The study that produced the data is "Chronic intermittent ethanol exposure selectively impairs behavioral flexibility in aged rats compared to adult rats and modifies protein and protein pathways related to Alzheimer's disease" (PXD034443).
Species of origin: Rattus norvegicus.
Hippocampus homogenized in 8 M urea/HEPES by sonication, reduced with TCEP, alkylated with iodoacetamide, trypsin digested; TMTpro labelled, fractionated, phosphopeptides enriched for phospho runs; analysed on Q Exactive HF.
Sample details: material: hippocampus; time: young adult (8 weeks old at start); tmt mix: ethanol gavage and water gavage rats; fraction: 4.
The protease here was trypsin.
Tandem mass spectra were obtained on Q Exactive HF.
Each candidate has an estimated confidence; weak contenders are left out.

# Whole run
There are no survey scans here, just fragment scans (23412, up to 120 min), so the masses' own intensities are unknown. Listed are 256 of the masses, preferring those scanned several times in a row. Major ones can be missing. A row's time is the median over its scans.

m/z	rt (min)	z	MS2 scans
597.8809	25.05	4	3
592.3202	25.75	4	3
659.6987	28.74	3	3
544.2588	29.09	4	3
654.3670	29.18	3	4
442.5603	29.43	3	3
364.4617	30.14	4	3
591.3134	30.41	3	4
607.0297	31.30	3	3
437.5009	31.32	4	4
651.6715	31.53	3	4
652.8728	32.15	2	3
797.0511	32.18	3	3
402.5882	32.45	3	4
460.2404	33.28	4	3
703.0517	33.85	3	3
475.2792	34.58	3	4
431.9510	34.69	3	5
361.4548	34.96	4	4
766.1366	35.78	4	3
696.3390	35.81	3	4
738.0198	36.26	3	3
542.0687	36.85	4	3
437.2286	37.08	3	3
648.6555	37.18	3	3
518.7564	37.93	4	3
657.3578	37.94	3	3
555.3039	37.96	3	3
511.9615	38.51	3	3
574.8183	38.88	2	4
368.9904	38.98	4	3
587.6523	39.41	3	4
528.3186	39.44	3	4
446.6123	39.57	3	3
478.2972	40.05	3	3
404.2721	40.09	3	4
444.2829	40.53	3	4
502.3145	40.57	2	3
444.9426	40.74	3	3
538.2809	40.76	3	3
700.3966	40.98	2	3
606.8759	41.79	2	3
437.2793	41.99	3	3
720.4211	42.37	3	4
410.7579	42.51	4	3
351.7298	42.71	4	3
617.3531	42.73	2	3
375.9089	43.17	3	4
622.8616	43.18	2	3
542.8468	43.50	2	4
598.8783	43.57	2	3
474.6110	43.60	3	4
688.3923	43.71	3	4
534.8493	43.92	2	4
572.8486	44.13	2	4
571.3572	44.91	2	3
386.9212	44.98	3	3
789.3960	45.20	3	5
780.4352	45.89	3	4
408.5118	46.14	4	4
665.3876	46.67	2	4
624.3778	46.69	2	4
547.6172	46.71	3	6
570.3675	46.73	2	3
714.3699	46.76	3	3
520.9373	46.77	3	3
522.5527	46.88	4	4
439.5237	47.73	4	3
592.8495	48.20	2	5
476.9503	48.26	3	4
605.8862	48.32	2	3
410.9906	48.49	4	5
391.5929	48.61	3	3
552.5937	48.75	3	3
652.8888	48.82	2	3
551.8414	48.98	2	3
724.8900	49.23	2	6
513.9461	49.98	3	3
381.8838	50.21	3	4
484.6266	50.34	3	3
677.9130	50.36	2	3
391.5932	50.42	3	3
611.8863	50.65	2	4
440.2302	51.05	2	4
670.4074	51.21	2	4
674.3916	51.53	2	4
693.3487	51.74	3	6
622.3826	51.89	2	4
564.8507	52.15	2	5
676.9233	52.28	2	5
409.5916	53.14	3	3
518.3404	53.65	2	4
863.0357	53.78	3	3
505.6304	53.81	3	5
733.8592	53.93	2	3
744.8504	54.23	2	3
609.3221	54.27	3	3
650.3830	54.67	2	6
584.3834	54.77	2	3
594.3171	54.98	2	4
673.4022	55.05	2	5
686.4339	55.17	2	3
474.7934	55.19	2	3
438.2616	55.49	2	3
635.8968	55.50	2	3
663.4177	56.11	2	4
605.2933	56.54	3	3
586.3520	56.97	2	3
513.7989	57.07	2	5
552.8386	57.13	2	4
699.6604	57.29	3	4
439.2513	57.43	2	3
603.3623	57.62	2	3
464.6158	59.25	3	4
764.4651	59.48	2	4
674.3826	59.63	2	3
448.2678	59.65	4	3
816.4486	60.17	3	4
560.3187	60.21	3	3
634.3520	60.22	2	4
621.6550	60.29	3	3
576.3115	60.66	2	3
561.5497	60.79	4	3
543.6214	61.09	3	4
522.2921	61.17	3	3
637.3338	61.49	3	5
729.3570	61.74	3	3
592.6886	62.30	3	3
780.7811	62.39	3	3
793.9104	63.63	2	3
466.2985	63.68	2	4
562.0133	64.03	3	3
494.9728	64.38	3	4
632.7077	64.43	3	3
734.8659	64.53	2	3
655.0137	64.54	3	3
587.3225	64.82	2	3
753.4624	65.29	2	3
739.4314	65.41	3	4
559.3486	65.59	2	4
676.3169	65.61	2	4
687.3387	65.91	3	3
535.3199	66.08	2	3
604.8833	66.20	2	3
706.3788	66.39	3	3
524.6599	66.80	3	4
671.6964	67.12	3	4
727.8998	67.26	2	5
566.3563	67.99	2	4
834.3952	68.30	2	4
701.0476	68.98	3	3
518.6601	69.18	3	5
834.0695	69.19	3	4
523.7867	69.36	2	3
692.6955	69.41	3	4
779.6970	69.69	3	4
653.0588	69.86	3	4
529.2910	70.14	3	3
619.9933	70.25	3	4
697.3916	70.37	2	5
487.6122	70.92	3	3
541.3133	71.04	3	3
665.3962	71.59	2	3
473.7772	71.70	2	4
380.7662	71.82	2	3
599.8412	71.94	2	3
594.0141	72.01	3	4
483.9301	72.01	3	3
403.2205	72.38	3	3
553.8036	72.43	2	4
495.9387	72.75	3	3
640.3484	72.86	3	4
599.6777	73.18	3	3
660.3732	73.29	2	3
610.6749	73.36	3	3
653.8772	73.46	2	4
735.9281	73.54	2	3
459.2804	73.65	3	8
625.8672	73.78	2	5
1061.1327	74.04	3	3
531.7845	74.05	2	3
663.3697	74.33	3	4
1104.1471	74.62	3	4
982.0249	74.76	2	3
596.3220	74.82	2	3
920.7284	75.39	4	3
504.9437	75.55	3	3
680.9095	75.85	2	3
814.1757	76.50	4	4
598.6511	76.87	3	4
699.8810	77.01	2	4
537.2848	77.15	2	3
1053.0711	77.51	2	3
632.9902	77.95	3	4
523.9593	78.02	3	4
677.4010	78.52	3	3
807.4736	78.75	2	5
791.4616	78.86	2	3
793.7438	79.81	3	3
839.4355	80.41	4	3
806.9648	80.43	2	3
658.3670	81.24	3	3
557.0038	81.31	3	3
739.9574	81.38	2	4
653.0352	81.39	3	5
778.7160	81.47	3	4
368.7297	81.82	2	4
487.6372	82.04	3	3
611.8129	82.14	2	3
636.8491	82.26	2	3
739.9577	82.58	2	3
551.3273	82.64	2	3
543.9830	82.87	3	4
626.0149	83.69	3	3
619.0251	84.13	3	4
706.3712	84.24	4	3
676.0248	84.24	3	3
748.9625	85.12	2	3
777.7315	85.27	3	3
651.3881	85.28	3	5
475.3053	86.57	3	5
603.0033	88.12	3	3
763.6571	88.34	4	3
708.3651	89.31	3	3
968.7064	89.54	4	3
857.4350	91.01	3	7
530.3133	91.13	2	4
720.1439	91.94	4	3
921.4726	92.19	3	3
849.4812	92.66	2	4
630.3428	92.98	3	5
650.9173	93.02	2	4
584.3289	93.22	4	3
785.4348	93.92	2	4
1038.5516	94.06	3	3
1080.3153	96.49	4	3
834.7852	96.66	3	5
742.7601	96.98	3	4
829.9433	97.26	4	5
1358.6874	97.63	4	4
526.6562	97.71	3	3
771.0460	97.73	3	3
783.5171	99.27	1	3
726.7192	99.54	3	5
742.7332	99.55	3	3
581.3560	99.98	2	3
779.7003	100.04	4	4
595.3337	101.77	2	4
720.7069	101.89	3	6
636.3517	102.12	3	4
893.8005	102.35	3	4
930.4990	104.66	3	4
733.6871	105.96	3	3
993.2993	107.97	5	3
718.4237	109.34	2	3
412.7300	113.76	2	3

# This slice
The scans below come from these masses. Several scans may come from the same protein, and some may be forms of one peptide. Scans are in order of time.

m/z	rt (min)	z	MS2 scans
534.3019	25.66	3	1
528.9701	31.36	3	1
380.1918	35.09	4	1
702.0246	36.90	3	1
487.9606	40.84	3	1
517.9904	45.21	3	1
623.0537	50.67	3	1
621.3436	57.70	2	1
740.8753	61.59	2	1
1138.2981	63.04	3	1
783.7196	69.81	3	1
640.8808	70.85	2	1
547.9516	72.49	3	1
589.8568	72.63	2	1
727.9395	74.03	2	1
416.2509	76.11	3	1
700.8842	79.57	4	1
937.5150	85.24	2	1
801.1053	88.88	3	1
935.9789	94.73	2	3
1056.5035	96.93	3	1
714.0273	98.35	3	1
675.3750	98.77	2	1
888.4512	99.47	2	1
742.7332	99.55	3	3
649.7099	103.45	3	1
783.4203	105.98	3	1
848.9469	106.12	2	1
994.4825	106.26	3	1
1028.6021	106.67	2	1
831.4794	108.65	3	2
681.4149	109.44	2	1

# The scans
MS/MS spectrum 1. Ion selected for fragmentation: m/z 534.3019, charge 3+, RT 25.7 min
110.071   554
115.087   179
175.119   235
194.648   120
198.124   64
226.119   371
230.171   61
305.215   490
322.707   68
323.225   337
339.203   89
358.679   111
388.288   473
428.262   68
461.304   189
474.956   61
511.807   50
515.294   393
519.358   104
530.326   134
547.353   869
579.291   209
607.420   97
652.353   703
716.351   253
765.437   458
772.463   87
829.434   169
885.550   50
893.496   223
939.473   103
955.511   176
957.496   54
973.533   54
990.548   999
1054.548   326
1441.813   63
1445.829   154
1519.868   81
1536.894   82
Explained peaks: 110.071 [immonium H], 175.119 [y1], 305.215 [intact tag], 322.707 [b3^2], 339.203 [int PQL], 358.679 [y6^2], 428.262 [y4-CH4SO], 511.807 [b6^2], 515.294 [y5-CH4SO], 519.358 [a2], 530.326 [b2-NH3], 547.353 [b2], 579.291 [y5], 652.353 [y6-CH4SO], 716.351 [y6], 765.437 [y7-CH4SO], 772.463 [b4], 829.434 [y7], 885.550 [b5], 893.496 [y8-CH4SO], 957.496 [y8], 990.548 [y9-CH4SO], 1054.548 [y9]
Top hit: NK(tmtpro)PQLHSM(ox)VAR - firm, 99%
Protein: PiggyBac transposable element derived 5 (Pgbd5, D3ZSZ4)

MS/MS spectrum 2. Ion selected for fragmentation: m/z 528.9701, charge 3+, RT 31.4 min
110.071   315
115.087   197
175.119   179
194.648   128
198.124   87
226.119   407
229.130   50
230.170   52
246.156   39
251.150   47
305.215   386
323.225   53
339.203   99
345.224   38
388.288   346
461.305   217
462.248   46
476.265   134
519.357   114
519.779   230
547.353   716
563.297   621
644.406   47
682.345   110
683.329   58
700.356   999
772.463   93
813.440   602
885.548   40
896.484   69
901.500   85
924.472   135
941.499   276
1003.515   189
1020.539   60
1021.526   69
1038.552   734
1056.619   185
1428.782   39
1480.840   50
Relative to scan 1, this peptide measures about 16.00 Da lighter. The peaks in common include scan 1's b2, b4, b5 and y1. Shifted by that mass: that scan's y5 to 563.297, y6 to 700.356, y7 to 813.440, y8 to 941.499, y9 to 1038.552.
Explained peaks: 110.071 [immonium H], 175.119 [y1], 198.124 [int PQ-CO], 226.119 [int PQ], 229.130 [y2-NH3], 246.156 [y2], 251.150 [int LH], 305.215 [intact tag], 339.203 [int PQL], 345.224 [y3], 462.248 [y8-H2O^2], 476.265 [y4], 519.357 [a2], 519.779 [y9^2], 547.353 [b2], 563.297 [y5], 644.406 [b3], 682.345 [y6-H2O], 683.329 [y6-NH3], 700.356 [y6], 772.463 [b4], 813.440 [y7], 885.548 [b5], 924.472 [y8-NH3], 941.499 [y8], 1020.539 [y9-H2O], 1021.526 [y9-NH3], 1038.552 [y9]
Top hit: NK(tmtpro)PQLHSMVAR - firm, 99%
Protein: PiggyBac transposable element derived 5 (Pgbd5, D3ZSZ4)

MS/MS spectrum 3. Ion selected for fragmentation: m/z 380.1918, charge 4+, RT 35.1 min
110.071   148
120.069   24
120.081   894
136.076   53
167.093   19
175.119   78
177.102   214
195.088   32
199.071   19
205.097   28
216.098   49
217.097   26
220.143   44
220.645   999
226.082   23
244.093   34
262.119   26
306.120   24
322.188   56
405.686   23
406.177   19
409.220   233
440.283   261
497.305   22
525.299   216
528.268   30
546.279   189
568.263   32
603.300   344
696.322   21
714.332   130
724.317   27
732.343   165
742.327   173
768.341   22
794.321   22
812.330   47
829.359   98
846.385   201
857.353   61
Explained peaks: 110.071 [immonium H], 120.081 [immonium F], 136.076 [immonium Y], 167.093 [int GH-CO], 175.119 [y1], 177.102 [int GF-CO], 195.088 [int GH], 205.097 [int GF], 216.098 [int NE-CO], 226.082 [int NE-H2O], 244.093 [int NE], 262.119 [int FN], 322.188 [y2], 409.220 [y3], 440.283 [a1], 497.305 [a2], 525.299 [b2], 528.268 [y4-H2O], 546.279 [y4], 603.300 [y5], 714.332 [y6-H2O], 732.343 [y6], 829.359 [y7-NH3], 846.385 [y7]
Top hit: (tmtpro)-YGFNEGHSFR - firm, 99%
Protein: Large ribosomal subunit protein uL15m (Mrpl15, A6JFJ5)

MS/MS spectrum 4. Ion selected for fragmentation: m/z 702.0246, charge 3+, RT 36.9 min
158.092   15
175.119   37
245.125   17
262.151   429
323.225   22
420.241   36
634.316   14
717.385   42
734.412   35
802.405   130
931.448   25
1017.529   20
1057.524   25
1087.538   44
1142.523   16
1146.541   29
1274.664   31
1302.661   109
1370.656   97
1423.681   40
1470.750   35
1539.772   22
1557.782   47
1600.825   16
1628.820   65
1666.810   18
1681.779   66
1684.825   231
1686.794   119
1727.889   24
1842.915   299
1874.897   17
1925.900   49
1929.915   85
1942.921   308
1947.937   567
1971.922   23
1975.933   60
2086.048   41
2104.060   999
Explained peaks: 158.092 [y1-NH3], 175.119 [y1], 245.125 [y2-NH3], 262.151 [y2], 420.241 [b1], 634.316 [y6], 717.385 [b4-NH3], 734.412 [b4], 802.405 [y8], 931.448 [y9], 1017.529 [b7], 1057.524 [b8-NH3], 1087.538 [y11], 1274.664 [a10], 1302.661 [b10], 1370.656 [y14], 1470.750 [b12], 1539.772 [b13-H2O], 1557.782 [b13], 1600.825 [a14], 1628.820 [b14], 1666.810 [y17-H2O], 1684.825 [y17], 1727.889 [b15], 1842.915 [b16], 2104.060 [precursor]
Top hit: (tmtpro)-DTGRPGEGVEPASAVDSR - firm, 99%
Protein: A-kinase anchor protein 13 (Akap13, F1M3G7)

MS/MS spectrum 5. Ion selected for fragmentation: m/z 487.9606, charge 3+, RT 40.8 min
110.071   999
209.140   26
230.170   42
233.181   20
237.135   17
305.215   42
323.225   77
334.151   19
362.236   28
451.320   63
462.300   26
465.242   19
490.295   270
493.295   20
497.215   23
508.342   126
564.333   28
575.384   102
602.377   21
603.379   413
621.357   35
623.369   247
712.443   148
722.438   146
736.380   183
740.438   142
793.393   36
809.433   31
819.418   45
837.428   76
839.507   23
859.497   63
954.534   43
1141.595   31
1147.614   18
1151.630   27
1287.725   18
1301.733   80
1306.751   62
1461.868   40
Explained peaks: 110.071 [immonium H], 209.140 [int HV-CO], 237.135 [int HV], 305.215 [intact tag], 362.236 [b1], 451.320 [y1], 462.300 [a2], 490.295 [b2], 508.342 [y2], 575.384 [a3], 603.379 [b3], 623.369 [y3], 712.443 [a4], 722.438 [y4], 740.438 [b4], 839.507 [b5], 859.497 [y5], 954.534 [b6], 1461.868 [precursor]
Top hit: (tmtpro)-GQLHVDGK(tmtpro) - firm, 99%
Protein: Phosphoribosylformylglycinamidine synthase (Pfas, D4AB17)

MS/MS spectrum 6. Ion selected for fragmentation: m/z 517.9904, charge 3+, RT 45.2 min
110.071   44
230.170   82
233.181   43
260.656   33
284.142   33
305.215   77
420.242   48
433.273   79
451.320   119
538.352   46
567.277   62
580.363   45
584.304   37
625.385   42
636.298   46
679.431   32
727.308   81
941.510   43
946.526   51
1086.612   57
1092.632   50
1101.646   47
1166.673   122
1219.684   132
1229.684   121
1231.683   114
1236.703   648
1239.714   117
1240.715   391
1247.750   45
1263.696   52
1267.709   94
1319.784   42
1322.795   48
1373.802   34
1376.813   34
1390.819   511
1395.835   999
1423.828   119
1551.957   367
Explained peaks: no assignments
Top hit: unknown

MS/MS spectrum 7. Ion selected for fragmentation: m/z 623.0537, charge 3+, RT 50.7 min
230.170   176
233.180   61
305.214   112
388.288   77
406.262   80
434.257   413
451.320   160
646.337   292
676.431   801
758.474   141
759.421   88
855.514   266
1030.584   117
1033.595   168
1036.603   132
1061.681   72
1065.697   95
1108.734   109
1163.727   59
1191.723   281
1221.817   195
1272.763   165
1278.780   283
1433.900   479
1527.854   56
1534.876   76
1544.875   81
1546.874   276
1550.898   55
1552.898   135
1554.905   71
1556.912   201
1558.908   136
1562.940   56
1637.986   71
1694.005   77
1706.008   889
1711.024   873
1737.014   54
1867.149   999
Explained peaks: 305.214 [intact tag], 406.262 [a1], 434.257 [b1], 451.320 [y1], 646.337 [b3], 676.431 [y3], 758.474 [int PDIK(tmtpro)], 759.421 [b4], 1108.734 [y4], 1163.727 [a5], 1191.723 [b5], 1221.817 [y5], 1433.900 [y7], 1867.149 [precursor]
Top hit: (tmtpro)-EPDIK(tmtpro)PQK(tmtpro) - firm, 99%
Protein: BRO1 domain-containing protein BROX (Brox, Q4V8K5)

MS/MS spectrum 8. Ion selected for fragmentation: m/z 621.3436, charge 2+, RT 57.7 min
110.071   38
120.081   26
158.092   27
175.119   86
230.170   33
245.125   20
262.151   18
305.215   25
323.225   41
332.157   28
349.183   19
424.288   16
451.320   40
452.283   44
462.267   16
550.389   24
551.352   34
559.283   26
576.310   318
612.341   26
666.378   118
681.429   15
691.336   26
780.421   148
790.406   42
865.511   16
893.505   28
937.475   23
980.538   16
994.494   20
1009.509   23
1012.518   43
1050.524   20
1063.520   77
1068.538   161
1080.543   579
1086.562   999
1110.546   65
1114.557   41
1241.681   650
Explained peaks: 120.081 [immonium F], 158.092 [y1-NH3], 175.119 [y1], 245.125 [y2-NH3], 262.151 [y2], 305.215 [intact tag], 332.157 [y3-NH3], 349.183 [y3], 424.288 [a1], 452.283 [b1], 462.267 [y4], 551.352 [b2], 559.283 [y5-NH3], 576.310 [y5], 612.341 [precursor-H2O^2], 666.378 [b3], 691.336 [y6], 780.421 [b4], 790.406 [y7], 865.511 [a5], 893.505 [b5], 980.538 [b6], 1241.681 [precursor]
Top hit: (tmtpro)-FVDNISSR - firm, 99%
Protein: Small ribosomal subunit protein mS27 (Mrps27, D4A3E8)

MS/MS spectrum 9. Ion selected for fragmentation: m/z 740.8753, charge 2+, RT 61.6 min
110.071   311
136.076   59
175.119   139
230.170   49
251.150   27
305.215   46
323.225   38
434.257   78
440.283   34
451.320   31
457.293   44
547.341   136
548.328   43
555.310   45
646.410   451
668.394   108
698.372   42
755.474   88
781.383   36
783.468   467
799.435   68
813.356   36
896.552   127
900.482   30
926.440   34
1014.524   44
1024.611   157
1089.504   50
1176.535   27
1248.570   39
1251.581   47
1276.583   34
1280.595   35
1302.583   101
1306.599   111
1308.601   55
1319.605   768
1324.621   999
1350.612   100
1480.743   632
Explained peaks: 136.076 [immonium Y], 175.119 [y1], 305.215 [intact tag], 555.310 [b2], 668.394 [b3], 799.435 [b4], 813.356 [y6], 900.482 [b5], 926.440 [y7], 1014.524 [b6], 1089.504 [y8], 1480.743 [precursor]
Top hit: (tmtpro)-SYLMTNYER - good, 90%
Protein: gamma-glutamylcyclotransferase (Ggct, D3ZPV8)

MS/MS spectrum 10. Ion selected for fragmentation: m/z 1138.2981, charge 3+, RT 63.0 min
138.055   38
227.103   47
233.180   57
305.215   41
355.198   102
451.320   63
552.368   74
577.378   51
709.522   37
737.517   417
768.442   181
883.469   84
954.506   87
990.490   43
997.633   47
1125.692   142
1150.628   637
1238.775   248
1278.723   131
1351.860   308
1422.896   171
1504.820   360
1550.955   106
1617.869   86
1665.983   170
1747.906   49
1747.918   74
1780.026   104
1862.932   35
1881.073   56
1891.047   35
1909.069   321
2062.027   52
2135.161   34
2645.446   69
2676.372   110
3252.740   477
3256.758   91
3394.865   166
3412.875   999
Explained peaks: 305.215 [intact tag], 451.320 [y1], 552.368 [y2], 768.442 [y4], 883.469 [y5], 954.506 [y6], 1150.628 [y8], 2645.446 [b18], 3412.875 [precursor]
Top hit: (tmtpro)-KPYQLIAQDNEPEK(tmtpro)PVADSETK(tmtpro) - tentative, 50% / K(tmtpro)PYQLIAQDNEPEK(tmtpro)PVADSETK(tmtpro) - tentative, 40%
Same sequence; the site is what is uncertain.
Protein: Excitatory amino acid transporter 1 (Slc1a3, P24942)

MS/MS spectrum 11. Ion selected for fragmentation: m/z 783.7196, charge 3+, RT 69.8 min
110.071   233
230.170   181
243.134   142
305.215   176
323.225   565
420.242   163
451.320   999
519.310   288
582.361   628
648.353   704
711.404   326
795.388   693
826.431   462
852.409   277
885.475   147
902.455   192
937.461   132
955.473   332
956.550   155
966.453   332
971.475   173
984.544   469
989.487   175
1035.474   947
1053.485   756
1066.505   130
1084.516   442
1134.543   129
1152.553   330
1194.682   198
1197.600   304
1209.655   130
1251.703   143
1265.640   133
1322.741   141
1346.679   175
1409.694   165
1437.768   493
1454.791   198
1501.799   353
Explained peaks: 243.134 [int IE], 305.215 [intact tag], 420.242 [b1], 451.320 [y1], 519.310 [b2], 582.361 [y2], 648.353 [b3], 711.404 [y3], 795.388 [b4], 826.431 [y4], 852.409 [b5], 902.455 [b6-CH4SO], 937.461 [y5-H2O], 955.473 [y5], 966.453 [b6], 989.487 [b7-CH4SO], 1035.474 [b7-H2O], 1053.485 [b7], 1066.505 [y6-H2O], 1084.516 [y6], 1134.543 [b8-H2O], 1152.553 [b8], 1197.600 [y7], 1265.640 [b9]
Top hit: (tmtpro)-DVEM(ox)GNSVIEEN(deam)EMK(tmtpro) - firm, 99%
Protein: Excitatory amino acid transporter 1 (Slc1a3, P24942)

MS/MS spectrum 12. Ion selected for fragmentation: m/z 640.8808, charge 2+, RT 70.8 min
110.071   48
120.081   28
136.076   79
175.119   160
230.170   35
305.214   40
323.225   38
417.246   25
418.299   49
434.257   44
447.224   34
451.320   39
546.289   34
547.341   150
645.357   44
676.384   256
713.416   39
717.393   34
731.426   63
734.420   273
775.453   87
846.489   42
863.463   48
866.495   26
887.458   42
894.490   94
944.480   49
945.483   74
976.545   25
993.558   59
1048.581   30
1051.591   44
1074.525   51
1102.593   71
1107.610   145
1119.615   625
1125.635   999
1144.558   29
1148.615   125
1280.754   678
Explained peaks: 136.076 [immonium Y], 175.119 [y1], 305.214 [intact tag], 418.299 [b1], 447.224 [int PSYV], 547.341 [b2], 713.416 [b4-H2O], 717.393 [y6-NH3], 731.426 [b4], 734.420 [y6], 863.463 [y7], 866.495 [a5], 894.490 [b5], 993.558 [b6], 1280.754 [precursor]
Top hit: (tmtpro)-LEPSYVIR - tentative, 60% / (tmtpro)-LEPSYVLR - tentative, 40%
These differ only by I and L, which have the same mass.
Protein: Vacuolar protein sorting-associated protein 11 homolog (Vps11, D3ZTB4)

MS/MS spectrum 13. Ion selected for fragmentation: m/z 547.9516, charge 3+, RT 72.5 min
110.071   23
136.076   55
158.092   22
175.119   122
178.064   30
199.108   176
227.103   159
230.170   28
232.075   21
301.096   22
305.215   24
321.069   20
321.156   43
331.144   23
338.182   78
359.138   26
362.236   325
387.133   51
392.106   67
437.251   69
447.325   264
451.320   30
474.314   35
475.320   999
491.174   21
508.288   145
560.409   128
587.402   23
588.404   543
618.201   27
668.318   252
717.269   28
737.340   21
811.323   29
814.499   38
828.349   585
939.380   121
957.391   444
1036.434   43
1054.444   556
Explained peaks: 136.076 [immonium Y], 158.092 [y1-NH3], 175.119 [y1], 199.108 [int PE-CO], 227.103 [int PE], 232.075 [int C(cam)A], 305.215 [intact tag], 321.069 [int C(cam)C(cam)], 321.156 [y2-NH3], 331.144 [int C(cam)AV], 338.182 [y2], 362.236 [b1], 387.133 [int PEC(cam)], 392.106 [int C(cam)C(cam)A], 437.251 [y3], 447.325 [a2], 475.320 [b2], 491.174 [int C(cam)C(cam)AV], 508.288 [y4], 560.409 [a3], 588.404 [b3], 618.201 [int PEC(cam)C(cam)A], 668.318 [y5], 717.269 [int PEC(cam)C(cam)AV], 811.323 [y6-NH3], 814.499 [b5], 828.349 [y6], 939.380 [y7-H2O], 957.391 [y7], 1036.434 [y8-H2O], 1054.444 [y8]
Top hit: (tmtpro)-GLIPEC(cam)C(cam)AVYR - firm, 99%
Protein: non-specific serine/threonine protein kinase (Braf, A0A8I6AFV6)

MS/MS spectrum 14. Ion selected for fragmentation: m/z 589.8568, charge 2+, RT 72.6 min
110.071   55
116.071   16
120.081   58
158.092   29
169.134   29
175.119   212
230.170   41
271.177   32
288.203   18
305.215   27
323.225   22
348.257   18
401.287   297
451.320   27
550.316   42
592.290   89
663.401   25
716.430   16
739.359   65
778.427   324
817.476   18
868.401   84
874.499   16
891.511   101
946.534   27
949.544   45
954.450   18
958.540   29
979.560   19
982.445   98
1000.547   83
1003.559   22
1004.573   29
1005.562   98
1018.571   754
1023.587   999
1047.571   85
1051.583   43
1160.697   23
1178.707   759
Explained peaks: 158.092 [y1-NH3], 175.119 [y1], 271.177 [y2-NH3], 288.203 [y2], 305.215 [intact tag], 401.287 [y3], 550.316 [b3], 663.401 [b4], 716.430 [y6], 778.427 [b5], 817.476 [y7], 891.511 [b6], 1178.707 [precursor]
Top hit: (tmtpro)-GTSLDLLR - firm, 99%
Protein: Large ribosomal subunit protein uL15m (Mrpl15, A6JFJ5)

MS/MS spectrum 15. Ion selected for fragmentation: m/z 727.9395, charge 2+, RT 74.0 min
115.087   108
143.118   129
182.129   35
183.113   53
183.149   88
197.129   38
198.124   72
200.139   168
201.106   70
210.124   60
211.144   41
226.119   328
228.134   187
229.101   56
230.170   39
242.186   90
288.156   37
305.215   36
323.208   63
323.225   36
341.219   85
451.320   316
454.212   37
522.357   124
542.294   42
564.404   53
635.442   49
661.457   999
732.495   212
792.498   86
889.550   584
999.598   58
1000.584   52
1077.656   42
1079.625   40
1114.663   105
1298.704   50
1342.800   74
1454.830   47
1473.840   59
Explained peaks: 183.149 [int LP-CO], 198.124 [int PQ-CO], 200.139 [a2], 201.106 [int PM-CO], 210.124 [b2-H2O], 211.144 [int LP], 226.119 [int PQ], 228.134 [b2], 229.101 [int PM], 305.215 [intact tag], 323.208 [b3-H2O], 341.219 [b3], 451.320 [y1], 454.212 [int PQPM], 564.404 [y2], 661.457 [y3], 792.498 [y4], 889.550 [y5], 1000.584 [y6-NH3], 1114.663 [y7]
Top hit: QVLPQPMPIK(tmtpro) - firm, 99%
Protein: Rabphilin-3A (Rph3a, P47709)

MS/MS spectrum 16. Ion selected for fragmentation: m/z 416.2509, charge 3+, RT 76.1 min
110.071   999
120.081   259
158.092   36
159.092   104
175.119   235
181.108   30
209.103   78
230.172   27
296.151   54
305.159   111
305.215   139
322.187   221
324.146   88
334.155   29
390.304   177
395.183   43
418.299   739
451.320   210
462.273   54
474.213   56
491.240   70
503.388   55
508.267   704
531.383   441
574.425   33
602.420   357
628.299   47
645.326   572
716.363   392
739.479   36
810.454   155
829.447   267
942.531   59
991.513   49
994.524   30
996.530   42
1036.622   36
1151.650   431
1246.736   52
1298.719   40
Explained peaks: 110.071 [immonium H], 120.081 [immonium F], 158.092 [y1-NH3], 159.092 [immonium W], 175.119 [y1], 181.108 [int AH-CO], 209.103 [int AH], 296.151 [int HW-CO], 305.159 [y2-NH3], 305.215 [intact tag], 322.187 [y2], 324.146 [int HW], 334.155 [int WF], 390.304 [a1], 395.183 [int AHW], 418.299 [b1], 491.240 [y3-NH3], 503.388 [a2], 508.267 [y3], 531.383 [b2], 574.425 [a3], 602.420 [b3], 628.299 [y4-NH3], 645.326 [y4], 716.363 [y5], 739.479 [b4], 829.447 [y6], 1246.736 [precursor]
Top hit: (tmtpro)-LIAHWFR - firm, 99%
Protein: Vacuolar protein sorting-associated protein 11 homolog (Vps11, D3ZTB4)

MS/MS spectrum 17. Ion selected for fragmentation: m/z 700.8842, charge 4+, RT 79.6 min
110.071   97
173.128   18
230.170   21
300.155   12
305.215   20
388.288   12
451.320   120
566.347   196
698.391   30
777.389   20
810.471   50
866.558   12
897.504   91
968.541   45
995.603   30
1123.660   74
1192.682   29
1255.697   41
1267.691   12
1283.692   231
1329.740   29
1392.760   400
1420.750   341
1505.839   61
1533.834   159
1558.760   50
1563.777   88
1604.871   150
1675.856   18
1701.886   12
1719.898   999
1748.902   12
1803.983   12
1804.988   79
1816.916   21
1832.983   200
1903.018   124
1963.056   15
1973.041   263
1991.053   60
Explained peaks: 110.071 [immonium H], 300.155 [int LAD], 305.215 [intact tag], 451.320 [y1], 566.347 [y2], 810.471 [y4], 866.558 [b2], 897.504 [y5], 968.541 [y6], 995.603 [b3], 1123.660 [b4], 1255.697 [a5], 1267.691 [y9], 1283.692 [b5], 1392.760 [a6], 1420.750 [b6], 1505.839 [a7], 1533.834 [b7], 1604.871 [b8], 1701.886 [b9-H2O], 1719.898 [b9], 1804.988 [a10], 1832.983 [b10], 1963.056 [a12], 1973.041 [b12-H2O], 1991.053 [b12]
Top hit: (tmtpro)-EK(tmtpro)EQC(cam)HLADLASLMDK(tmtpro) - firm, 99%
Protein: Small ribosomal subunit protein mS27 (Mrps27, D4A3E8)

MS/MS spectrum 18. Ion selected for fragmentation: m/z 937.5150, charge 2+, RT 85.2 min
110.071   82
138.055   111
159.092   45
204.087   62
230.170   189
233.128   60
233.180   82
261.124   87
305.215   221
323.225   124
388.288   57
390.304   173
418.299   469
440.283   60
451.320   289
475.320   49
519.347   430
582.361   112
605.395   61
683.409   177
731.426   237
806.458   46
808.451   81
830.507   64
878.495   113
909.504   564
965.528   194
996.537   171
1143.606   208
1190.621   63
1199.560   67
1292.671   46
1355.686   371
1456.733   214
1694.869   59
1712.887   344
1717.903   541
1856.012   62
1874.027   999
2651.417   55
Explained peaks: 305.215 [intact tag], 390.304 [a1], 418.299 [b1], 451.320 [y1], 519.347 [b2], 582.361 [y2], 683.409 [y3], 731.426 [b4], 878.495 [b5], 909.504 [y5], 965.528 [b6], 996.537 [y6], 1143.606 [y7], 1292.671 [b9], 1355.686 [y9], 1456.733 [y10], 1874.027 [precursor]
Top hit: (tmtpro)-ITPDFSPETMK(tmtpro) - firm, 99%
Protein: LINE-1 retrotransposable element ORF1 protein (Q6TXE2)

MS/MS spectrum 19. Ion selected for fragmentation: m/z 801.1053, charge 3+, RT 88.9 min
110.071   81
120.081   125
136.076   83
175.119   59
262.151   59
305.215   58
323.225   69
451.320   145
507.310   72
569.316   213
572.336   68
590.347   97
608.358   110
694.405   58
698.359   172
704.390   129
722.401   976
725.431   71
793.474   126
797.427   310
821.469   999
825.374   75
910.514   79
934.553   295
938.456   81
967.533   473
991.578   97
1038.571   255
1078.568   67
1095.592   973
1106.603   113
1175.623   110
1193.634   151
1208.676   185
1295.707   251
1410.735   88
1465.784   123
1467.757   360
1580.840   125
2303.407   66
Explained peaks: 110.071 [immonium H], 175.119 [y1], 262.151 [y2], 305.215 [intact tag], 507.310 [b2], 569.316 [y4], 590.347 [b3-H2O], 608.358 [b3], 694.405 [a4], 698.359 [y5], 704.390 [b4-H2O], 722.401 [b4], 793.474 [a5], 797.427 [y6], 821.469 [b5], 910.514 [y7], 934.553 [b6], 967.533 [y8], 991.578 [b7], 1038.571 [y9], 1078.568 [y10-NH3], 1095.592 [y10], 1106.603 [b8], 1175.623 [b9-H2O], 1193.634 [b9], 1208.676 [y11], 1295.707 [y12], 1410.735 [y13], 1467.757 [y14], 1580.840 [y15]
Top hit: (tmtpro)-TTTNVLGDSLGAGIVEH(cam)LSR - fair, 75% / other - speculative, 25%
Protein: Excitatory amino acid transporter 1 (Slc1a3, P24942), if the peptide is right

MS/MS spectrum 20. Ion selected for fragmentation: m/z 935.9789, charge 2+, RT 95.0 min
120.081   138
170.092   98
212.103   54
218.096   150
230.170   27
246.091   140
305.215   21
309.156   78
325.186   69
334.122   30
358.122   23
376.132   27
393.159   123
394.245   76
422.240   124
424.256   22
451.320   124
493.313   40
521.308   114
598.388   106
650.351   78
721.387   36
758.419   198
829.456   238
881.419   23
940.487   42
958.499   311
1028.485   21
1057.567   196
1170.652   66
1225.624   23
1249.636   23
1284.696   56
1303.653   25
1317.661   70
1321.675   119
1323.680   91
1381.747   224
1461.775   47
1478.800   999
Explained peaks: 120.081 [immonium F], 212.103 [int PN], 218.096 [a2], 246.091 [b2], 305.215 [intact tag], 309.156 [int PPN], 325.186 [int PNL], 376.132 [b3-NH3], 393.159 [b3], 422.240 [int PPNL], 424.256 [int PNLV], 451.320 [y1], 521.308 [int PPNLV], 598.388 [y2], 650.351 [int PPNLVE], 758.419 [y3], 829.456 [y4], 940.487 [y5-H2O], 958.499 [y5], 1057.567 [y6], 1170.652 [y7], 1284.696 [y8], 1381.747 [y9], 1461.775 [y10-NH3], 1478.800 [y10]
Top hit: NMFPPNLVEAC(cam)FK(tmtpro) - firm, 99%
Protein: Excitatory amino acid transporter 1 (Slc1a3, P24942) (or a close relative)

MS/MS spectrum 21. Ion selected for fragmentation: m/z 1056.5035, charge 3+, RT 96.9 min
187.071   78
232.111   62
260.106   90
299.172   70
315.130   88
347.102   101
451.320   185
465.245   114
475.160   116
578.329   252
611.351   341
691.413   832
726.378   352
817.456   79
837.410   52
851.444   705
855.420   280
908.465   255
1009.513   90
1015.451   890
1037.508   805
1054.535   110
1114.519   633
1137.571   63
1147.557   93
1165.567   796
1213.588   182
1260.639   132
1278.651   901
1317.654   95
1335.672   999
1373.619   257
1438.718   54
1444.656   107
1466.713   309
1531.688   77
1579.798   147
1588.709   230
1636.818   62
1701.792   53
Explained peaks: 187.071 [int GE], 232.111 [int C(cam)V-CO], 260.106 [int C(cam)V], 299.172 [int QLG], 315.130 [int GEQ], 347.102 [int C(cam)GE], 451.320 [y1], 465.245 [b1], 475.160 [int C(cam)GEQ], 578.329 [b2], 611.351 [y2], 691.413 [b3], 726.378 [y3], 837.410 [y4-H2O], 851.444 [b4], 855.420 [y4], 908.465 [b5], 1009.513 [a6], 1015.451 [y5], 1037.508 [b6], 1114.519 [y6], 1137.571 [a7], 1147.557 [b7-H2O], 1165.567 [b7], 1213.588 [y7], 1260.639 [b8-H2O], 1278.651 [b8], 1317.654 [b9-H2O], 1335.672 [b9], 1373.619 [y8], 1438.718 [a10], 1444.656 [y9], 1466.713 [b10], 1531.688 [y10], 1579.798 [b11], 1588.709 [y11], 1636.818 [b12], 1701.792 [y12]
Top hit: (tmtpro)-C(cam)ILC(cam)GEQLGMLGSAC(cam)VVC(cam)EDC(cam)K(tmtpro) - firm, 99%
Protein: Rabphilin-3A (Rph3a, P47709)

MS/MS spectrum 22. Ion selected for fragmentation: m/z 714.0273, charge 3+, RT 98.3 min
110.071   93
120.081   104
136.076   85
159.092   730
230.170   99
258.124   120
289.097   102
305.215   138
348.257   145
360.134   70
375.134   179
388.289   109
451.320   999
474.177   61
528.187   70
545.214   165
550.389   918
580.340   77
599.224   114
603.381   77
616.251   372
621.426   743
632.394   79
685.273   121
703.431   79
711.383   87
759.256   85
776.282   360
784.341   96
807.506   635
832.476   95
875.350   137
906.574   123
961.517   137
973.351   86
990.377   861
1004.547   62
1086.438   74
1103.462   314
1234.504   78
Explained peaks: 159.092 [immonium W], 258.124 [int WA], 289.097 [b2], 305.215 [intact tag], 360.134 [b3], 375.134 [int C(cam)VD], 451.320 [y1], 474.177 [b4], 528.187 [b5-NH3], 545.214 [b5], 550.389 [y2], 599.224 [b6-NH3], 616.251 [b6], 621.426 [y3], 759.256 [b7-NH3], 776.282 [b7], 807.506 [y4], 875.350 [b8], 906.574 [y5], 973.351 [b9-NH3], 990.377 [b9], 1086.438 [b10-NH3], 1103.462 [b10], 1234.504 [b11]
Top hit: C(cam)QANAAC(cam)VDLMVWAVK(tmtpro) - firm, 99%
Protein: Phosphatidylinositol 4-kinase alpha (Pi4ka, O08662)

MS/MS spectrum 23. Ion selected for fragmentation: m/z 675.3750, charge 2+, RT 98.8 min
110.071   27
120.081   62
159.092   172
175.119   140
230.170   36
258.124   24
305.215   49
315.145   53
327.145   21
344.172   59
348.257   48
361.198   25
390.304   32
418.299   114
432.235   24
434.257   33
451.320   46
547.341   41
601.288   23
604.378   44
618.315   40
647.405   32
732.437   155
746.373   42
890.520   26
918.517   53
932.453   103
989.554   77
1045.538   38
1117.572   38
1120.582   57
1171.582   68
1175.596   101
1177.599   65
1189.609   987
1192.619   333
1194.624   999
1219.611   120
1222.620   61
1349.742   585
Explained peaks: 159.092 [immonium W], 175.119 [y1], 305.215 [intact tag], 344.172 [y2-NH3], 361.198 [y2], 390.304 [a1], 418.299 [b1], 432.235 [y3], 601.288 [y4-NH3], 604.378 [b2], 618.315 [y4], 732.437 [b3], 746.373 [y5], 890.520 [a4], 918.517 [b4], 932.453 [y6], 989.554 [b5], 1349.742 [precursor]
Top hit: (tmtpro)-LWQWAWR - firm, 99%
Protein: Phosphoribosylformylglycinamidine synthase (Pfas, D4AB17)

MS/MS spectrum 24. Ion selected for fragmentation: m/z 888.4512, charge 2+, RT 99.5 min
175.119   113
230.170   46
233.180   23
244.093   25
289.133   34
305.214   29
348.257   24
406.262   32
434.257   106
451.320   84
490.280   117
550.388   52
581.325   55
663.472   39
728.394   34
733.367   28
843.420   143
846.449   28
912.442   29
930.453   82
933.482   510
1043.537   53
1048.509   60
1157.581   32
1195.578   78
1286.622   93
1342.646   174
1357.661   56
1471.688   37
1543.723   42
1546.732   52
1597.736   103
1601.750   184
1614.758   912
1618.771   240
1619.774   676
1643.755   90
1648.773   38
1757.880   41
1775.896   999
Explained peaks: 175.119 [y1], 289.133 [y2-NH3], 305.214 [intact tag], 406.262 [a1], 434.257 [b1], 490.280 [y4], 581.325 [b2], 728.394 [b3], 733.367 [y6], 843.420 [b4], 846.449 [y7], 912.442 [b5-H2O], 930.453 [b5], 933.482 [y8], 1043.537 [b6], 1048.509 [y9], 1157.581 [b7], 1195.578 [y10], 1286.622 [b8], 1342.646 [y11], 1357.661 [b9], 1775.896 [precursor]
Top hit: (tmtpro)-EFFDSLNEAIMR - firm, 99%
Protein: Excitatory amino acid transporter 1 (Slc1a3, P24942)

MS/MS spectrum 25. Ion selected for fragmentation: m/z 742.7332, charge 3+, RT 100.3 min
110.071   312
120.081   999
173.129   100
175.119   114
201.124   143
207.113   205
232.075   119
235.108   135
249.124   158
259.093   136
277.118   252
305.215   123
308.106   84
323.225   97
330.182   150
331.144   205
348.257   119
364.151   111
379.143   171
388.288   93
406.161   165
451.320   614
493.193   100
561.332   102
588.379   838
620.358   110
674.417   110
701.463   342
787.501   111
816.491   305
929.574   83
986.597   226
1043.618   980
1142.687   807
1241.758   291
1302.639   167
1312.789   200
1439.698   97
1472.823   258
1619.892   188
Explained peaks: 110.071 [immonium H], 120.081 [immonium F], 175.119 [y1], 305.215 [intact tag], 406.161 [int EEF], 493.193 [int SEEF], 561.332 [b2], 674.417 [b3], 787.501 [b4], 1302.639 [y10], 1439.698 [y11]
Top hit: (tmtpro)-QQILHSEEFLIFFDR - good, 90%
Protein: Cytoplasmic dynein 1 intermediate chain 1 (Dync1i1, Q63100)

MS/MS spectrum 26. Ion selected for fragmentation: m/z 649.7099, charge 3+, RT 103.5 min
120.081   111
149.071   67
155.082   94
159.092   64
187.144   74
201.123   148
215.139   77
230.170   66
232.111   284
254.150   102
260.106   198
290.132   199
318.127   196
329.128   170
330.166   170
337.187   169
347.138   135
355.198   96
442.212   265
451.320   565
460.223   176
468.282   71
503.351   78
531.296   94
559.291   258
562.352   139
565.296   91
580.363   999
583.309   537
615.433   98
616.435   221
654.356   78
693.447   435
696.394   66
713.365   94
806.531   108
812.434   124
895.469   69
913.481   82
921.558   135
Explained peaks: 155.082 [int PG], 187.144 [int TL-CO], 201.123 [int SL], 215.139 [int TL], 232.111 [a2], 254.150 [int VPG], 260.106 [b2], 329.128 [b3-H2O], 330.166 [int TLD], 347.138 [b3], 355.198 [int PGVT], 442.212 [b4-H2O], 451.320 [y1], 460.223 [b4], 468.282 [int PGVTL], 531.296 [a5], 559.291 [b5], 562.352 [y2-H2O], 580.363 [y2], 583.309 [int PGVTLD], 693.447 [y3], 713.365 [b7], 806.531 [y4], 812.434 [b8], 895.469 [b9-H2O], 913.481 [b9], 921.558 [y5]
Top hit: C(cam)VSLVPGVTLDLIEK(tmtpro) - firm, 99%
Protein: Regulatory associated protein of MTOR, complex 1 (Rptor, D3ZDU2)

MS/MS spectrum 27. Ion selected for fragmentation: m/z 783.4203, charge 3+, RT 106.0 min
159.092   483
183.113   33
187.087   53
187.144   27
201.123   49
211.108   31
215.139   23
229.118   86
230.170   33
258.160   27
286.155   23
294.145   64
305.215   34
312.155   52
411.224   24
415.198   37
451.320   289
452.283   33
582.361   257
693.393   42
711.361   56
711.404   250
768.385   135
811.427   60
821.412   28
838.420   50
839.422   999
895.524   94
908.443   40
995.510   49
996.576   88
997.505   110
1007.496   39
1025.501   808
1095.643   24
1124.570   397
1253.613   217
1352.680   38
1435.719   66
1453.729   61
Explained peaks: 159.092 [immonium W], 183.113 [int VT-H2O], 187.144 [int TL-CO], 201.123 [int VT], 211.108 [int VE-H2O], 215.139 [int TL], 229.118 [int VE], 258.160 [int WV-CO], 286.155 [int WV], 305.215 [intact tag], 415.198 [int WVE], 451.320 [y1], 452.283 [b1], 582.361 [y2], 693.393 [y3-H2O], 711.361 [b4], 711.404 [y3], 768.385 [b5], 811.427 [a6], 821.412 [b6-H2O], 839.422 [b6], 895.524 [y5], 996.576 [y6], 997.505 [a7], 1007.496 [b7-H2O], 1025.501 [b7], 1095.643 [y7], 1124.570 [b8], 1253.613 [b9], 1352.680 [b10], 1435.719 [b11-H2O], 1453.729 [b11]
Top hit: (tmtpro)-FGSDGAWVEVTLAEMK(tmtpro) - firm, 99%
Protein: PiggyBac transposable element derived 5 (Pgbd5, D3ZSZ4)

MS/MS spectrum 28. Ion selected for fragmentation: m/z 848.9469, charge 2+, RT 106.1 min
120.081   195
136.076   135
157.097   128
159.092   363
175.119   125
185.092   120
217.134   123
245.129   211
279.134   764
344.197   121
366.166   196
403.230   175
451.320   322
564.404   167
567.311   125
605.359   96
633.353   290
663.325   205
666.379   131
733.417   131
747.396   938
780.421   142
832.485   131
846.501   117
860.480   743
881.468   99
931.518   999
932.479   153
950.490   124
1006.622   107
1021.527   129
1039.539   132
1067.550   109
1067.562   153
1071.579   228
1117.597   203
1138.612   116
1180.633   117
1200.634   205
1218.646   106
Explained peaks: 136.076 [immonium Y], 157.097 [int SP-CO], 159.092 [immonium W], 185.092 [int SP], 279.134 [y2], 366.166 [y3], 605.359 [a3], 633.353 [b3], 747.396 [b4], 832.485 [a5], 860.480 [b5], 931.518 [b6], 950.490 [y8], 1117.597 [b7], 1200.634 [b8-H2O], 1218.646 [b8]
Top hit: (tmtpro)-DNVNLAWTISPY - firm, 99%
Protein: Phosphatidylinositol 4-kinase alpha (Pi4ka, O08662)

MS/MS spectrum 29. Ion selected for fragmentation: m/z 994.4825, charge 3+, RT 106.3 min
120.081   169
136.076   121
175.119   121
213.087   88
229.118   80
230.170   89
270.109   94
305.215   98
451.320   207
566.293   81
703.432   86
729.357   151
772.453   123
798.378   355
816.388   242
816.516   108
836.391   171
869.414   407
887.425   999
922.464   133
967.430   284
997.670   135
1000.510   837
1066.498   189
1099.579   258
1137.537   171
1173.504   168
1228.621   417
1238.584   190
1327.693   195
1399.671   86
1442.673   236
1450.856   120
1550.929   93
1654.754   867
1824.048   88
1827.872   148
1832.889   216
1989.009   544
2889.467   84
Explained peaks: 120.081 [immonium F], 136.076 [immonium Y], 175.119 [y1], 213.087 [int PD], 229.118 [int VE], 270.109 [int PDG], 305.215 [intact tag], 566.293 [b2], 729.357 [b3], 798.378 [b4-H2O], 816.388 [b4], 836.391 [y7], 869.414 [b5-H2O], 887.425 [b5], 967.430 [y8], 1000.510 [b6], 1066.498 [y9], 1099.579 [b7], 1137.537 [y10], 1228.621 [b8], 1238.584 [y11], 1327.693 [b9], 1442.673 [y13], 1654.754 [y15]
Top hit: (tmtpro)-C(cam)TYSALVEVPDGFTAVMSASTWER - firm, 99%
Protein: Aminopeptidase B (Rnpep, O09175)

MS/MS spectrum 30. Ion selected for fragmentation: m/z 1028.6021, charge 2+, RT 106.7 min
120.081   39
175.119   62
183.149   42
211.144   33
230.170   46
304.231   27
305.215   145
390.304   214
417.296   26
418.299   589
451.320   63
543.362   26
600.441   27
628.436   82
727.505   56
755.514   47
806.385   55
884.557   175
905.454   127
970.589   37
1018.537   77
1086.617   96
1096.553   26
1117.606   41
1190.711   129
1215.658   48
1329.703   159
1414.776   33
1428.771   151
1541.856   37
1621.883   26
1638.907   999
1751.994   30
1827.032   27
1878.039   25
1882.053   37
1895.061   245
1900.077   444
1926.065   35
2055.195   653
Explained peaks: 175.119 [y1], 183.149 [int PI-CO], 211.144 [int PI], 305.215 [intact tag], 390.304 [a1], 418.299 [b1], 543.362 [y5], 600.441 [a3], 628.436 [b3], 727.505 [b4], 755.514 [y7], 884.557 [y8], 970.589 [b6], 1086.617 [y10], 1215.658 [y11], 1329.703 [y12], 1414.776 [b10], 1428.771 [y13], 1541.856 [y14], 1621.883 [y15-NH3], 1638.907 [y15]
Top hit: (tmtpro)-LPIVNESDELVAIIAR - firm, 99%
Protein: Inosine-5'-monophosphate dehydrogenase 2 (Impdh2, E9PU28)

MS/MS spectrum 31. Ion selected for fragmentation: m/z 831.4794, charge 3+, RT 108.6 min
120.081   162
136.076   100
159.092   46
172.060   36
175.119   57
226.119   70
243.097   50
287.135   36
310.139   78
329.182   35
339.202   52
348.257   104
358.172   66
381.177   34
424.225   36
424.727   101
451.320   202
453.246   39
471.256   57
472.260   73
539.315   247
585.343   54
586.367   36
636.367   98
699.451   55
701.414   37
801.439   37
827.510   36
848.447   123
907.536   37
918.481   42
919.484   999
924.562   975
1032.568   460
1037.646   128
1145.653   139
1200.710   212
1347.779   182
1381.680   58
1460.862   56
Explained peaks: 120.081 [immonium F], 136.076 [immonium Y], 175.119 [y1], 226.119 [int PQ], 310.139 [int PPD], 339.202 [int IPQ], 381.177 [int PPDA], 424.225 [int LFY], 539.315 [b2], 586.367 [y5], 636.367 [b3], 699.451 [y6], 827.510 [y7], 848.447 [b5], 907.536 [y8-NH3], 919.484 [b6], 924.562 [y8], 1032.568 [b7], 1037.646 [y9], 1145.653 [b8], 1200.710 [y10], 1347.779 [y11], 1460.862 [y12]
Top hit: (tmtpro)-SFPPDAILFYIPQIVQALR - firm, 99%
Protein: Phosphatidylinositol 4-kinase alpha (Pi4ka, O08662)

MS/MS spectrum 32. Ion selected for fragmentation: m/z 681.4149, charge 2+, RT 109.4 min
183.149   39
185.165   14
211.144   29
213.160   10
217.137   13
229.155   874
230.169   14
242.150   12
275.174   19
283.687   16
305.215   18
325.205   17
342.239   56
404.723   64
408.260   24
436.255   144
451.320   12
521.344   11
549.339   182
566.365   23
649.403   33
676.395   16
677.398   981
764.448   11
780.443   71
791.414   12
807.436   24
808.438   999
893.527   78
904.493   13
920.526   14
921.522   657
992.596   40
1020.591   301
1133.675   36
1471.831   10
Explained peaks: 185.165 [int LV-CO], 211.144 [y2-H2O], 213.160 [int LV], 229.155 [y2], 242.150 [int LQ], 305.215 [intact tag], 342.239 [y3], 408.260 [a1], 436.255 [b1], 521.344 [a2], 549.339 [b2], 649.403 [a3], 677.398 [b3], 780.443 [a4], 791.414 [b4-NH3], 808.438 [b4], 893.527 [a5], 904.493 [b5-NH3], 921.522 [b5], 992.596 [a6], 1020.591 [b6], 1133.675 [b7]
Top hit: (tmtpro)-MLQMLVLPL - firm, 99%
Protein: Excitatory amino acid transporter 1 (Slc1a3, P24942) (or a close relative)

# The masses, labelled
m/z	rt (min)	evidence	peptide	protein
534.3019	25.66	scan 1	NK(tmtpro)PQLHSM(ox)VAR	Pgbd5
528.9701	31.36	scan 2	NK(tmtpro)PQLHSMVAR	Pgbd5
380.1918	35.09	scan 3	(tmtpro)-YGFNEGHSFR	Mrpl15
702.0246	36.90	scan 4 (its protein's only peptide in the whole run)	(tmtpro)-DTGRPGEGVEPASAVDSR	Akap13 (rests on one peptide)
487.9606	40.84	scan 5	(tmtpro)-GQLHVDGK(tmtpro)	Pfas
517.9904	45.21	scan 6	unassigned	-
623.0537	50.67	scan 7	(tmtpro)-EPDIK(tmtpro)PQK(tmtpro)	Brox
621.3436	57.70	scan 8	(tmtpro)-FVDNISSR	Mrps27
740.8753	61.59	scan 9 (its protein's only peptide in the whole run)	(tmtpro)-SYLMTNYER	Ggct (rests on one peptide)
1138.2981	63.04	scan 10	(tmtpro)-KPYQLIAQDNEPEK(tmtpro)PVADSETK(tmtpro) (site uncertain)	Slc1a3
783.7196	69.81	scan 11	(tmtpro)-DVEM(ox)GNSVIEEN(deam)EMK(tmtpro)	Slc1a3
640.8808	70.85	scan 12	(tmtpro)-LEPSYVIR (I or L uncertain)	Vps11
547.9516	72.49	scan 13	(tmtpro)-GLIPEC(cam)C(cam)AVYR	Braf
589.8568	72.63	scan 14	(tmtpro)-GTSLDLLR	Mrpl15
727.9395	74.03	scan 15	QVLPQPMPIK(tmtpro)	Rph3a
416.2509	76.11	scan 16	(tmtpro)-LIAHWFR	Vps11
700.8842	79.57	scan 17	(tmtpro)-EK(tmtpro)EQC(cam)HLADLASLMDK(tmtpro)	Mrps27
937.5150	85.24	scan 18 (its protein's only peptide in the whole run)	(tmtpro)-ITPDFSPETMK(tmtpro)	LINE-1 retrotransposable element ORF1 protein (Q6TXE2) (rests on one peptide)
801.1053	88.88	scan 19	(tmtpro)-TTTNVLGDSLGAGIVEH(cam)LSR (uncertain)	Slc1a3, if the peptide is right
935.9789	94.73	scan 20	NMFPPNLVEAC(cam)FK(tmtpro)	Slc1a3 (or a close relative)
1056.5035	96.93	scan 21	(tmtpro)-C(cam)ILC(cam)GEQLGMLGSAC(cam)VVC(cam)EDC(cam)K(tmtpro)	Rph3a
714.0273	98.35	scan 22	C(cam)QANAAC(cam)VDLMVWAVK(tmtpro)	Pi4ka
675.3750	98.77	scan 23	(tmtpro)-LWQWAWR	Pfas
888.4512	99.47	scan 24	(tmtpro)-EFFDSLNEAIMR	Slc1a3
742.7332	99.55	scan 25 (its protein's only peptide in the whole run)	(tmtpro)-QQILHSEEFLIFFDR	Dync1i1 (rests on one peptide)
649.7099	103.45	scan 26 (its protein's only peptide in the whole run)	C(cam)VSLVPGVTLDLIEK(tmtpro)	Rptor (rests on one peptide)
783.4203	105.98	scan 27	(tmtpro)-FGSDGAWVEVTLAEMK(tmtpro)	Pgbd5
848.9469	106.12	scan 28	(tmtpro)-DNVNLAWTISPY	Pi4ka
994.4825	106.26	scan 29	(tmtpro)-C(cam)TYSALVEVPDGFTAVMSASTWER	Rnpep
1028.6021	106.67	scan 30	(tmtpro)-LPIVNESDELVAIIAR	Impdh2
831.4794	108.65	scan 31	(tmtpro)-SFPPDAILFYIPQIVQALR	Pi4ka
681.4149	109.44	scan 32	(tmtpro)-MLQMLVLPL	Slc1a3 (or a close relative)

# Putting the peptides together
- Scans 1, 2 and 27: 2 peptides of PiggyBac transposable element derived 5 (Pgbd5, D3ZSZ4). These scans cover residues 152-167 and 316-326 of its 523 residues.
- Scans 3 and 14: 2 peptides of Large ribosomal subunit protein uL15m (Mrpl15, A6JFJ5). These scans cover residues 9-16 and 80-89 of its 295 residues.
- Scans 5 and 23: 2 peptides of Phosphoribosylformylglycinamidine synthase (Pfas, D4AB17). These scans cover residues 237-244 and 1303-1309 of its 1337 residues.
- Scans 8 and 17: 2 peptides of Small ribosomal subunit protein mS27 (Mrps27, D4A3E8). These scans cover residues 44-59 and 75-82 of its 415 residues.
- Scans 10, 11, 20, 24 and 32: 5 peptides of Excitatory amino acid transporter 1 (Slc1a3, P24942). These scans cover residues 91-99, 176-188, 269-280 and 506-542 of its 543 residues. 2 of the peptides could also come from a close relative. Scan 19 may belong here too.
- Scans 12 and 16: 2 peptides of Vacuolar protein sorting-associated protein 11 homolog (Vps11, D3ZTB4). These scans cover residues 274-280 and 418-425 of its 941 residues.
- Scans 15 and 21: 2 peptides of Rabphilin-3A (Rph3a, P47709). These scans cover residues 94-115 and 161-170 of its 684 residues.
- Scans 22, 28 and 31: 3 peptides of Phosphatidylinositol 4-kinase alpha (Pi4ka, O08662). These scans cover residues 429-444, 1536-1547 and 1638-1656 of its 2096 residues.